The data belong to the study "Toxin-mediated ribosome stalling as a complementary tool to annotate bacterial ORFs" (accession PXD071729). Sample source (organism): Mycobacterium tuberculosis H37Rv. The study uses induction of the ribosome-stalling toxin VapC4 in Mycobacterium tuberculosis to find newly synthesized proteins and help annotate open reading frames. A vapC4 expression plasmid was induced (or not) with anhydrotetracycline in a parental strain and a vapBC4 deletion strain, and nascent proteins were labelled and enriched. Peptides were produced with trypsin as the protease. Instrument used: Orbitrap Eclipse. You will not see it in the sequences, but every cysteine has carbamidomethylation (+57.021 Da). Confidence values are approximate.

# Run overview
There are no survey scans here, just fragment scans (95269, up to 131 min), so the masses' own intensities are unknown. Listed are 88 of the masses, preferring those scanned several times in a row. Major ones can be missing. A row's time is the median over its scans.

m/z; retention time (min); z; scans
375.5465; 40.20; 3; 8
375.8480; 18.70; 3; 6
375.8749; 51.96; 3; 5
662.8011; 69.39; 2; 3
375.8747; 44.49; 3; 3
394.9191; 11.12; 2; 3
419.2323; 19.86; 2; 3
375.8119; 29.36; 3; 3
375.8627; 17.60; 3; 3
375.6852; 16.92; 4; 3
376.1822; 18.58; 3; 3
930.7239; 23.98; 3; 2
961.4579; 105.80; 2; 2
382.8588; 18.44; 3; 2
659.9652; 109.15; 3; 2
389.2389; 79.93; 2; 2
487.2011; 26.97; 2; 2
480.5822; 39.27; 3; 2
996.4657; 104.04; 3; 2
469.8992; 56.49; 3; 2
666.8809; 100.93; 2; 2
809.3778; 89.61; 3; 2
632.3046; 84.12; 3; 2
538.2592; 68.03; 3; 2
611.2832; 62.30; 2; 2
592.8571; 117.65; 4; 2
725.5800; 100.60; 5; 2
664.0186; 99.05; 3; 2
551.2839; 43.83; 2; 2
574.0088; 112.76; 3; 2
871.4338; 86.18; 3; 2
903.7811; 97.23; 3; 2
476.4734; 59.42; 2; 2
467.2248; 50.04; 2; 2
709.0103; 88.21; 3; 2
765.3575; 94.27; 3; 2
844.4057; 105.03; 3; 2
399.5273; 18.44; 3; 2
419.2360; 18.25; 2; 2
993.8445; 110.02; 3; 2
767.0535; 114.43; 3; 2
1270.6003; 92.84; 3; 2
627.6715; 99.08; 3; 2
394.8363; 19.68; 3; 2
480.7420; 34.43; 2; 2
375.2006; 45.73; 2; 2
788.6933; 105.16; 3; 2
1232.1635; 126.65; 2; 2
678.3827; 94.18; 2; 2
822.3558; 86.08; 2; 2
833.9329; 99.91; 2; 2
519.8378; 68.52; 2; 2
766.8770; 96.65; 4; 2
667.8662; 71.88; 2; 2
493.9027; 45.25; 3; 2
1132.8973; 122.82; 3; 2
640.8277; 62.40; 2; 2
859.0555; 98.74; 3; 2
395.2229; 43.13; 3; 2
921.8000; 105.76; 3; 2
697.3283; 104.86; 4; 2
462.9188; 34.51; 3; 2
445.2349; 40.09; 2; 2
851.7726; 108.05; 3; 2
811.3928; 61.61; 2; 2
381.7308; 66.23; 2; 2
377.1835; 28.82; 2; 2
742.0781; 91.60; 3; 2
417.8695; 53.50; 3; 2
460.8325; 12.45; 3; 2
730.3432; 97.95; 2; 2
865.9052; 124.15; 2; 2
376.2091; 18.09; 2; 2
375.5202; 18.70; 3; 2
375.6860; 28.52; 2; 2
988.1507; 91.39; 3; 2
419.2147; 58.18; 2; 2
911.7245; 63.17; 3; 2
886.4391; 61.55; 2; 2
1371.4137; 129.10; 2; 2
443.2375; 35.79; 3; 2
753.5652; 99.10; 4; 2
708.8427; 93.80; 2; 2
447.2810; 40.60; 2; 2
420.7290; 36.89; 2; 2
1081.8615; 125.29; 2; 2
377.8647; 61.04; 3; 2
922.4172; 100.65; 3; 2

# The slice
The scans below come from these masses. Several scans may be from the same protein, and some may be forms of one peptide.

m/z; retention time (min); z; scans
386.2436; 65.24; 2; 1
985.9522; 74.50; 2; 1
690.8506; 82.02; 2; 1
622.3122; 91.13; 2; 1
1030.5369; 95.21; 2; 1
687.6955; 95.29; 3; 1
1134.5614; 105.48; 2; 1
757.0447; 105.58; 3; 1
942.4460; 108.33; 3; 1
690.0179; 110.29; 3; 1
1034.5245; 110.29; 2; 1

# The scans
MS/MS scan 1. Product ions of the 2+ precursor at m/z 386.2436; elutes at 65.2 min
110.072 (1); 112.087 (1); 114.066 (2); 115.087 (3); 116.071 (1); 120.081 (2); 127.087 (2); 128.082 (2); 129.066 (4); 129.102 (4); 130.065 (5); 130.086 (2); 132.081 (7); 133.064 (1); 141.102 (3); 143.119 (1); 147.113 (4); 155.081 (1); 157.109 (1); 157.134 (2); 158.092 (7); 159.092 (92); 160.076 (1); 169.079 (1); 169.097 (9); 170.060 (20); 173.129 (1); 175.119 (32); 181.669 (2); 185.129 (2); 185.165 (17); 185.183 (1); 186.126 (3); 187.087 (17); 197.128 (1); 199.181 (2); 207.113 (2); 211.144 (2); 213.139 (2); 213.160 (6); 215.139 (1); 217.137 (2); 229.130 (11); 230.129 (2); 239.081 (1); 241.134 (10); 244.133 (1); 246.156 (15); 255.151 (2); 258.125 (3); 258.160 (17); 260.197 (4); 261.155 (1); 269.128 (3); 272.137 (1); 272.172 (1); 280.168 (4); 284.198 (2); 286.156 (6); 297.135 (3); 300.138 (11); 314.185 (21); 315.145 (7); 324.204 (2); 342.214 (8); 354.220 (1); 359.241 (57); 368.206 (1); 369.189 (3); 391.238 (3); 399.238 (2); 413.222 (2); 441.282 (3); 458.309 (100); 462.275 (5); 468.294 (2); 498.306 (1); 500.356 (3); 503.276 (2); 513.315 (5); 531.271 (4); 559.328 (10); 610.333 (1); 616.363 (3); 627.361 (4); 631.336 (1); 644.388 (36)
Marked peaks: [(147.113, "y1"), (260.197, "y2"), (391.238, "y3"), (462.275, "y4"), (559.328, "y5"), (280.168, "y5(2+)"), (213.160, "b2"), (129.102, "y1-H2O"), (130.086, "y1-NH3"), (185.165, "a2")]
Peptide call: VLPAMLK
Match confidence: 0.90
Protein: Uncharacterized protein Rv2305 (Rv2305, P9WLD1)
Likely interfering peptide: GAWVLAR (2+, m/z 386.73): b2 129.066, y1 175.119, y2 246.156, b3 315.145, y3 359.241, y4 458.309, y5 644.388

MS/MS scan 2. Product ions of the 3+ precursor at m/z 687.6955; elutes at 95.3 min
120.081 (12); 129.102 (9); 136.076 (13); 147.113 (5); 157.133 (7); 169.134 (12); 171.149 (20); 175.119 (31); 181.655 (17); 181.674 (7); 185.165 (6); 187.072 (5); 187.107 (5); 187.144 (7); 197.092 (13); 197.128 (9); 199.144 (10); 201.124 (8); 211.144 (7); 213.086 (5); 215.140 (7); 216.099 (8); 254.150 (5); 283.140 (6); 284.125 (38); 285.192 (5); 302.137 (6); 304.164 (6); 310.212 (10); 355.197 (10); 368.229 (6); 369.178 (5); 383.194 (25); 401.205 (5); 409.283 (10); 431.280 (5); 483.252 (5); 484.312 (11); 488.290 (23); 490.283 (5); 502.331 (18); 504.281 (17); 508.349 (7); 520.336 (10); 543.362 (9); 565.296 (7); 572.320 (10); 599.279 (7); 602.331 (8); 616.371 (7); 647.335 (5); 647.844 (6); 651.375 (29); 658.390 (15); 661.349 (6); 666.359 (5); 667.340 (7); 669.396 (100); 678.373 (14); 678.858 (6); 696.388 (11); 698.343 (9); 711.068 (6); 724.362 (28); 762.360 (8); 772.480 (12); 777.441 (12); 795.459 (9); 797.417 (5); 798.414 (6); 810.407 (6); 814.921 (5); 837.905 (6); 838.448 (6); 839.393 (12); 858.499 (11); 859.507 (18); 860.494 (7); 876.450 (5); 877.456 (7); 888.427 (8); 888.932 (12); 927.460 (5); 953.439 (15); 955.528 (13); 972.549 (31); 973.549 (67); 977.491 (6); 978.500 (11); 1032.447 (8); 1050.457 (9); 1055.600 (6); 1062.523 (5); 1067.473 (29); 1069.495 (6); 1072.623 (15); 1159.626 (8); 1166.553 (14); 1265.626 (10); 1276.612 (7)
Marked peaks: [(175.119, "y1"), (304.164, "y2"), (504.281, "y4"), (667.340, "y5"), (724.362, "y6"), (839.393, "y7"), (953.439, "y8"), (1067.473, "y9"), (1166.553, "y10"), (1265.626, "y11"), (187.072, "b2"), (696.388, "b7"), (795.459, "b8"), (1050.457, "y9-NH3"), (369.178, "b4-H2O"), (565.296, "b6-H2O"), (678.373, "b7-H2O"), (777.441, "b8-H2O"), (310.212, "internal PVI"), (355.197, "internal GLSP"), (409.283, "internal PVIV"), (508.349, "internal PVIVV"), (136.076, "immonium Y")]
Peptide call: EGLSPVIVVVNNDGYTVER as its M+1 isotope
Match confidence: 0.99
Protein: Alpha-keto-acid decarboxylase (kdc, P9WG37)

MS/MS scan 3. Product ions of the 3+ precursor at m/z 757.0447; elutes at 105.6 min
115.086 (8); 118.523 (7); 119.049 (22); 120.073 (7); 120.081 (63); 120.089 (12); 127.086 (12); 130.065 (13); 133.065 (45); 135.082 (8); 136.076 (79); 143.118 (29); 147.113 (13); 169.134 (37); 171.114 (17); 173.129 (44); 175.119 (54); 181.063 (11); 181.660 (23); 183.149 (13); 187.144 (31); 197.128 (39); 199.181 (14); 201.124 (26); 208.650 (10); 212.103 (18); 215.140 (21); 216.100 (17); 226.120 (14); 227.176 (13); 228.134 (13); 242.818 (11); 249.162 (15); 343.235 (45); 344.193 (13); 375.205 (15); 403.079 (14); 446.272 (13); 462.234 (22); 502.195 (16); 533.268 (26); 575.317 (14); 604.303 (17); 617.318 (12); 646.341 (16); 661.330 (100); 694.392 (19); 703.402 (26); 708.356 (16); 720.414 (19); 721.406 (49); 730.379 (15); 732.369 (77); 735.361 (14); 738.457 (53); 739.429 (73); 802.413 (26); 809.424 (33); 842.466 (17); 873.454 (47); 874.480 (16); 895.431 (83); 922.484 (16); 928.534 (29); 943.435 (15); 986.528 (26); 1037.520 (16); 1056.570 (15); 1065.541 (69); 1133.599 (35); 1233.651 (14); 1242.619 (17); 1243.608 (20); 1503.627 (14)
Marked peaks: [(175.119, "y1"), (375.205, "y3"), (462.234, "y4"), (533.268, "y5"), (604.303, "y6"), (661.330, "y7"), (732.369, "y8"), (895.431, "y9"), (1065.541, "y11"), (201.124, "b2"), (943.435, "b9"), (1242.619, "b12-H2O"), (1243.608, "b12-NH3"), (173.129, "a2"), (120.081, "immonium F"), (136.076, "immonium Y")]
Peptide call: SLLDESSPNFLGIYAGAASAER as its M+1 isotope
Match confidence: 0.99
Protein: Alpha-keto-acid decarboxylase (kdc, P9WG37)

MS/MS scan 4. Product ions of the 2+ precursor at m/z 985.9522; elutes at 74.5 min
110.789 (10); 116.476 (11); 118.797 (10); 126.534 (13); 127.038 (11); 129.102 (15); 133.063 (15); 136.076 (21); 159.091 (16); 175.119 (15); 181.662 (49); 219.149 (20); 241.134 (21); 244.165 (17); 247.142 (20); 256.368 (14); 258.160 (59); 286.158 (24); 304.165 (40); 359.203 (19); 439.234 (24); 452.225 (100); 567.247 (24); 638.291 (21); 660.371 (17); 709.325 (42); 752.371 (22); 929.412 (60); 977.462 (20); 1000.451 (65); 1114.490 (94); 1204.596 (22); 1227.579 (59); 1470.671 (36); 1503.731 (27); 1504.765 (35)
Marked peaks: [(175.119, "y1"), (452.225, "y4"), (567.247, "y5"), (638.291, "y6"), (709.325, "y7"), (929.412, "y9"), (1000.451, "y10"), (1114.490, "y11"), (1227.579, "y12"), (1470.671, "y14"), (286.158, "b2"), (258.160, "a2"), (136.076, "immonium Y"), (159.091, "immonium W")]
Peptide call: WVGSANELNAGYAADGYGR
Match confidence: 0.99
Protein: Alpha-keto-acid decarboxylase (kdc, P9WG37)
Likely interfering peptide: VFGYPTTTEAQDSTLSPR (2+, m/z 985.48): b2 247.142, b3 304.165, y3 359.203, y6 660.371, y14 1503.731

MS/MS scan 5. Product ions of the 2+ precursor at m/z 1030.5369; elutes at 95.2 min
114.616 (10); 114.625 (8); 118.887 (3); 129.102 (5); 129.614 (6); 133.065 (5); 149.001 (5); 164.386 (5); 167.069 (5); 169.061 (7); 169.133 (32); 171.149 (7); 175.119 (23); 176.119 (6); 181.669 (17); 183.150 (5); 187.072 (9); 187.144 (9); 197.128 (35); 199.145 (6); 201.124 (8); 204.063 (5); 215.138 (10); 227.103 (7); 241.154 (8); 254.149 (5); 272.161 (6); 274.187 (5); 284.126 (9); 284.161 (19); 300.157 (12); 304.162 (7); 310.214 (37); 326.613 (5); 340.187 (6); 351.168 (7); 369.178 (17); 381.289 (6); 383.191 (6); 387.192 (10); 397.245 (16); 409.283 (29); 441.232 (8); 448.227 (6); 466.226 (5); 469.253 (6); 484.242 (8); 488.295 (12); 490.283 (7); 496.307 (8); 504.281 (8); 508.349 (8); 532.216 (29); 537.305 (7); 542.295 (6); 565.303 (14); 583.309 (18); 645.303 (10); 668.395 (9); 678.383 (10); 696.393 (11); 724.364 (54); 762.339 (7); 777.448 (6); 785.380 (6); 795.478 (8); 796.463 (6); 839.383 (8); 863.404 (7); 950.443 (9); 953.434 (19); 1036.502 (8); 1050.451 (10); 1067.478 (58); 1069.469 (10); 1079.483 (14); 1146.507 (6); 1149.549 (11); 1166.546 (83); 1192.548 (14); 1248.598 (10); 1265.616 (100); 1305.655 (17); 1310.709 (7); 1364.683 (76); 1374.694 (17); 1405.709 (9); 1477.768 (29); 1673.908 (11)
Marked peaks: [(175.119, "y1"), (304.162, "y2"), (504.281, "y4"), (724.364, "y6"), (953.434, "y8"), (1067.478, "y9"), (1166.546, "y10"), (1265.616, "y11"), (1364.683, "y12"), (1477.768, "y13"), (187.072, "b2"), (300.157, "b3"), (387.192, "b4"), (484.242, "b5"), (583.309, "b6"), (696.393, "b7"), (1050.451, "y9-NH3"), (1248.598, "y11-NH3"), (169.061, "b2-H2O"), (369.178, "b4-H2O"), (466.226, "b5-H2O"), (565.303, "b6-H2O"), (678.383, "b7-H2O"), (777.448, "b8-H2O"), (272.161, "a3"), (668.395, "a7"), (169.133, "internal PV-CO"), (171.149, "internal VV-CO"), (197.128, "internal PV"), (199.145, "internal VV"), (201.124, "internal LS"), (284.161, "internal SPV"), (310.214, "internal PVI"), (397.245, "internal LSPV"), (409.283, "internal PVIV"), (508.349, "internal PVIVV")]
Peptide call: EGLSPVIVVVNNDGYTVER
Match confidence: 0.99
Protein: Alpha-keto-acid decarboxylase (kdc, P9WG37)

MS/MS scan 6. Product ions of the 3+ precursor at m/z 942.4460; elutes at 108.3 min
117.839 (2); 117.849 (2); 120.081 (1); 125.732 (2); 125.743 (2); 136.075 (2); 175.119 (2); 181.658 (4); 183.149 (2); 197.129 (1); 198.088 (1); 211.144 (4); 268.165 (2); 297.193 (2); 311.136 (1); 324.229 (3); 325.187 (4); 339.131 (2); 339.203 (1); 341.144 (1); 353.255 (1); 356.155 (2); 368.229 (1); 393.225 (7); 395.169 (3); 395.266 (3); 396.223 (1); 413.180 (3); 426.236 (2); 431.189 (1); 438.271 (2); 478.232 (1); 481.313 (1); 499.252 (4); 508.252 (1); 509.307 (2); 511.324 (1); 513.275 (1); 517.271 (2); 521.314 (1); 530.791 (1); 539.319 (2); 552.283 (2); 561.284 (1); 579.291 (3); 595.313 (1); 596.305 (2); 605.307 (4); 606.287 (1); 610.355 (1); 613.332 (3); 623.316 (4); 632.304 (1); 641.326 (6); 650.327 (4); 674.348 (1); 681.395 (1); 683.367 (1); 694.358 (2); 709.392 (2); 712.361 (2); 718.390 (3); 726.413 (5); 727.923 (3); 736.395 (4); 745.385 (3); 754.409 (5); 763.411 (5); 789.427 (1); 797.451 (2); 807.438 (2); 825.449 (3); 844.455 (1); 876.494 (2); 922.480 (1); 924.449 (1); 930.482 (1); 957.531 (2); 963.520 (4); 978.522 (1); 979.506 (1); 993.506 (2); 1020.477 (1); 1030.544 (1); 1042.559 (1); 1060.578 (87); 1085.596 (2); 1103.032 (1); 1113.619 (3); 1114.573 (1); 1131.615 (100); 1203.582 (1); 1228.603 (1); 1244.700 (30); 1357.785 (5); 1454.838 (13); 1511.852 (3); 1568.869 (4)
Marked peaks: [(175.119, "y1"), (517.271, "y5"), (632.304, "y6"), (745.385, "y7"), (844.455, "y8"), (957.531, "y9"), (1085.596, "y11"), (431.189, "b4"), (613.332, "y13-H2O(2+)"), (413.180, "b4-H2O"), (136.075, "immonium Y")]
Peptide call: IMADAGCQCVYVVDSAGALVLDGVADR
Match confidence: 0.90
Protein: 4-hydroxy-2-oxohexanoate aldolase (hsaF, P9WMK5)
Likely interfering peptide: AGSTGGPLIAPSILAADFAR (2+, m/z 943.01): y3 393.225, y4 508.252, y5 579.291, b8 641.326, y6 650.327, b9 754.409, y7 763.411, b10 825.449, y8 876.494, y9 963.520, y10 1060.578, y11 1131.615, y12 1244.700, y13 1357.785, y14 1454.838, y15 1511.852, y16 1568.869

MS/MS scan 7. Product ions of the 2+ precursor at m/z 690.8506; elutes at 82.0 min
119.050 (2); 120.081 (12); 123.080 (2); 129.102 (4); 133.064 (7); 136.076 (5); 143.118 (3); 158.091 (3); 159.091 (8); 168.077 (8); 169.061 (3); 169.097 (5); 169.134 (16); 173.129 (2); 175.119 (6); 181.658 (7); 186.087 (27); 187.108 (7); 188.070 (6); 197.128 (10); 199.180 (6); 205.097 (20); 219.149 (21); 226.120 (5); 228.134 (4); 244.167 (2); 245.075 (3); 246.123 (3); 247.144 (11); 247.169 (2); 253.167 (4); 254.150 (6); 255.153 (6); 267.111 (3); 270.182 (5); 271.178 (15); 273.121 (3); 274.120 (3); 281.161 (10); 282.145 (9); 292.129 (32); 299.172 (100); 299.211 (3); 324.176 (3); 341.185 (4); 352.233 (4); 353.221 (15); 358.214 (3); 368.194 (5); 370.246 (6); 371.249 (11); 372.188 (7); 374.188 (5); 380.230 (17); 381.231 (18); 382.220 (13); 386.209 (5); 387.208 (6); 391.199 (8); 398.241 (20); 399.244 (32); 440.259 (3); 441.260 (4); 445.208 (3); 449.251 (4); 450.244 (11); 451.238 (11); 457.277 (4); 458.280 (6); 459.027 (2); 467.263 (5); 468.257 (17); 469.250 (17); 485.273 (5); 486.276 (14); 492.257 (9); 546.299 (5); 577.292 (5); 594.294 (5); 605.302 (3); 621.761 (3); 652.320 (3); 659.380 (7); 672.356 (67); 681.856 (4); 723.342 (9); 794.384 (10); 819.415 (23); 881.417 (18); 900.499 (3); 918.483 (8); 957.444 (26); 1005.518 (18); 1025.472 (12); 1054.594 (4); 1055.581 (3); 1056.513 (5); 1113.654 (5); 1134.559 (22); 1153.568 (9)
Marked peaks: [(175.119, "y1"), (546.299, "y5"), (659.380, "y6"), (819.415, "y7"), (918.483, "y8"), (1005.518, "y9"), (1134.559, "y10"), (247.144, "b2"), (158.091, "y1-NH3"), (441.260, "y4-H2O"), (445.208, "b4-H2O"), (219.149, "a2"), (120.081, "immonium F")]
Peptide call: FVESVCLSNLGR
Match confidence: 0.99
Protein: Uncharacterized protein Rv2305 (Rv2305, P9WLD1)

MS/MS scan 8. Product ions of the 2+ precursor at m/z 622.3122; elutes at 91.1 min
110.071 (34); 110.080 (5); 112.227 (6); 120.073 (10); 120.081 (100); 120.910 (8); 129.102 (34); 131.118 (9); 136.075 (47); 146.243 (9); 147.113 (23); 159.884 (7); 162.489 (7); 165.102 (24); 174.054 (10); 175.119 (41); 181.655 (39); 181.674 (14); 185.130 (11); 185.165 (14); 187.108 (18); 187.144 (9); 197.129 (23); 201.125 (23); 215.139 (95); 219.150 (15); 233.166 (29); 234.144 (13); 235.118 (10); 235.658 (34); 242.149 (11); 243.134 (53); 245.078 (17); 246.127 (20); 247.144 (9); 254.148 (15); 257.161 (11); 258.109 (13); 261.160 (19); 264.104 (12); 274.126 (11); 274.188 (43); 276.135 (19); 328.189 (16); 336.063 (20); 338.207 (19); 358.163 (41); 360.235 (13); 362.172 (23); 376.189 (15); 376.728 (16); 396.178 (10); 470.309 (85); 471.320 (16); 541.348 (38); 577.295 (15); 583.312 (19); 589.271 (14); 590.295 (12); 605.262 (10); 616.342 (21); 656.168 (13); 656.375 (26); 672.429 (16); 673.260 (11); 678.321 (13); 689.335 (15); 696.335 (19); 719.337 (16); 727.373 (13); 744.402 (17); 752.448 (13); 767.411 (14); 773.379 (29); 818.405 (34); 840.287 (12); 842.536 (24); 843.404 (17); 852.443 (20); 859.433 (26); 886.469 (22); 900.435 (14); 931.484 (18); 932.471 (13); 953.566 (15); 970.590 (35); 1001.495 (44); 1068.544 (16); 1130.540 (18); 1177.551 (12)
Marked peaks: [(175.119, "y1"), (274.188, "y2"), (656.375, "y6"), (900.435, "y8"), (1001.495, "y9"), (243.134, "b2"), (257.161, "y2-NH3"), (767.411, "y7-H2O"), (215.139, "a2")]
Peptide call: EITDEPVGEVR
Match confidence: 0.70
Close rivals: another sequence or form, probability 0.30
Protein: Uncharacterized protein Rv2305 (Rv2305, P9WLD1), if the peptide is right
Likely interfering peptide: HSGVDLSFYDQINDVR (3+, m/z 622.30): y5 616.342, b7 696.335, y6 744.402, b8 843.404, y7 859.433

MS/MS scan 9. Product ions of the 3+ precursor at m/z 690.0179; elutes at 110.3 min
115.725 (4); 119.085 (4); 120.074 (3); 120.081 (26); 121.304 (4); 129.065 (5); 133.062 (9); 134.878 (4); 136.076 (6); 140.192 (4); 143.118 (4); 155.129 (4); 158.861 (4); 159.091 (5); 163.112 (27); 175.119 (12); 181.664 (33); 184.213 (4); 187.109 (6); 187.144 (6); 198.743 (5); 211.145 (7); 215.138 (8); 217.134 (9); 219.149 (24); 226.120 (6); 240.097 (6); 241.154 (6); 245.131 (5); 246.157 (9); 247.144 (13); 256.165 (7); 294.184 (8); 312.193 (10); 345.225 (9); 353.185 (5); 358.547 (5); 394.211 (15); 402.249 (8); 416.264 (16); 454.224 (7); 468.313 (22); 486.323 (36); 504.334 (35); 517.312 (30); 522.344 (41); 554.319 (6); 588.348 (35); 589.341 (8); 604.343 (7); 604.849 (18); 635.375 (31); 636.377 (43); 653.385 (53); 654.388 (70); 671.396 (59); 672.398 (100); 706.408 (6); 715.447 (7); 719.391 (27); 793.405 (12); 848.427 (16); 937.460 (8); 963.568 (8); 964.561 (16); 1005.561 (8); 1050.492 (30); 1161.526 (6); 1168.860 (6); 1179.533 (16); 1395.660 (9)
Marked peaks: [(175.119, "y1"), (246.157, "y2"), (345.225, "y3"), (416.264, "y4"), (517.312, "y5"), (588.348, "y6"), (719.391, "y7"), (848.427, "y8"), (1050.492, "y10"), (1179.533, "y11"), (247.144, "b2"), (394.211, "b3"), (1161.526, "y11-H2O"), (793.405, "y15-H2O(2+)"), (219.149, "a2"), (294.184, "internal PLT-H2O"), (312.193, "internal PLT"), (554.319, "internal PLTIE"), (120.081, "immonium F")]
Peptide call: FVFAPLTIESDEMATAVAR
Match confidence: 0.99
Protein: Uncharacterized protein Rv2305 (Rv2305, P9WLD1)

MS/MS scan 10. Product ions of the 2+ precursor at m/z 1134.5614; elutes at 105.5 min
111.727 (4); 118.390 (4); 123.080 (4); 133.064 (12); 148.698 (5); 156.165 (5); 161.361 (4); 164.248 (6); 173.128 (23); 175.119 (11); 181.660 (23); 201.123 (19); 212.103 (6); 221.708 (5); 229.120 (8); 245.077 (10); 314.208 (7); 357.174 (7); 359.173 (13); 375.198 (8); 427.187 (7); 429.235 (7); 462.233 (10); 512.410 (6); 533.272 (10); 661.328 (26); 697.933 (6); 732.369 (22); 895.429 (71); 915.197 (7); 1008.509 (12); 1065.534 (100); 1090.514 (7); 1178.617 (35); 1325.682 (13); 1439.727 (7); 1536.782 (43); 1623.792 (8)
Marked peaks: [(175.119, "y1"), (375.198, "y3"), (462.233, "y4"), (533.272, "y5"), (661.328, "y7"), (732.369, "y8"), (895.429, "y9"), (1008.509, "y10"), (1065.534, "y11"), (1178.617, "y12"), (1325.682, "y13"), (1439.727, "y14"), (1623.792, "y16"), (201.123, "b2"), (314.208, "b3"), (429.235, "b4"), (1090.514, "b10"), (1536.782, "b14"), (173.128, "a2"), (212.103, "internal PN"), (229.120, "internal LD"), (245.077, "internal DE"), (359.173, "internal PNF")]
Peptide call: SLLDESSPNFLGIYAGAASAER
Match confidence: 0.99
Protein: Alpha-keto-acid decarboxylase (kdc, P9WG37)

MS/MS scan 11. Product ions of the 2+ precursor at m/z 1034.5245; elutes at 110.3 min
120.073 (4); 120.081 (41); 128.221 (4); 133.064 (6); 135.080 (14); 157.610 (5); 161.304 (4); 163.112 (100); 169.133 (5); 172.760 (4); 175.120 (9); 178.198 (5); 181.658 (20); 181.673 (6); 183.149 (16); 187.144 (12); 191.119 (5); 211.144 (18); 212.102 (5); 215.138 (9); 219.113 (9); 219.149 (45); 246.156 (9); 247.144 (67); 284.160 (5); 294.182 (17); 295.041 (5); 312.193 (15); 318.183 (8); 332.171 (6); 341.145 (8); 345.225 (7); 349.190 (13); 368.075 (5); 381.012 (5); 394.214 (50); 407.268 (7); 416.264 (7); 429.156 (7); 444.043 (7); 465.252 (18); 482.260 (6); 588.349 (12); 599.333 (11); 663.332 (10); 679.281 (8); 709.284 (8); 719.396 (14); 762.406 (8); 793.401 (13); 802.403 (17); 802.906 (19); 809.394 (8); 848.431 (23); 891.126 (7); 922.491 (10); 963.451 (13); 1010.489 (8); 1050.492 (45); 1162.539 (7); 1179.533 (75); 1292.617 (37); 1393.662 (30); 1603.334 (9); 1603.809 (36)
Same neutral mass as scan 9, in a different charge state and at about the same time. Shared peaks include scan 9's y2, y3, y4, y6, y7, y8, y10 and y11.
Marked peaks: [(175.120, "y1"), (246.156, "y2"), (345.225, "y3"), (416.264, "y4"), (588.349, "y6"), (719.396, "y7"), (848.431, "y8"), (963.451, "y9"), (1050.492, "y10"), (1179.533, "y11"), (1292.617, "y12"), (1393.662, "y13"), (1603.809, "y15"), (802.403, "y15(2+)"), (247.144, "b2"), (394.214, "b3"), (465.252, "b4"), (793.401, "y15-H2O(2+)"), (219.149, "a2"), (183.149, "internal PL-CO"), (187.144, "internal LT-CO"), (191.119, "internal FA-CO"), (211.144, "internal PL"), (215.138, "internal LT"), (219.113, "internal FA"), (294.182, "internal PLT-H2O"), (312.193, "internal PLT"), (318.183, "internal VFA"), (120.081, "immonium F"), (802.906, "y15(2+)+i")]
Peptide call: FVFAPLTIESDEMATAVAR
Match confidence: 0.99
Protein: Uncharacterized protein Rv2305 (Rv2305, P9WLD1)

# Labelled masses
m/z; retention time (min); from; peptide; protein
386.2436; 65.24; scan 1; VLPAMLK; Rv2305
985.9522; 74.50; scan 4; WVGSANELNAGYAADGYGR; kdc
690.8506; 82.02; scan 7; FVESVCLSNLGR; Rv2305
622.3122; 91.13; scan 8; EITDEPVGEVR (uncertain); Rv2305, if the peptide is right
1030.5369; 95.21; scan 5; EGLSPVIVVVNNDGYTVER; kdc
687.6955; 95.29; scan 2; EGLSPVIVVVNNDGYTVER as its M+1 isotope; kdc
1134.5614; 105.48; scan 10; SLLDESSPNFLGIYAGAASAER; kdc
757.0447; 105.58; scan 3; SLLDESSPNFLGIYAGAASAER as its M+1 isotope; kdc
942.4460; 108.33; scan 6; IMADAGCQCVYVVDSAGALVLDGVADR; hsaF
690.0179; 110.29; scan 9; FVFAPLTIESDEMATAVAR; Rv2305
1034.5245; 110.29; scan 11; FVFAPLTIESDEMATAVAR; Rv2305

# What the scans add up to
- Scans 1, 7, 9 and 11: 3 peptides of Uncharacterized protein Rv2305 (Rv2305, P9WLD1). These scans cover residues 208-226, 329-335 and 349-360 of its 429 residues. Scan 8 may belong here too.
- Scans 2, 3, 4, 5 and 10: 3 peptides of Alpha-keto-acid decarboxylase (kdc, P9WG37). These scans cover residues 55-73, 256-277 and 462-480 of its 560 residues.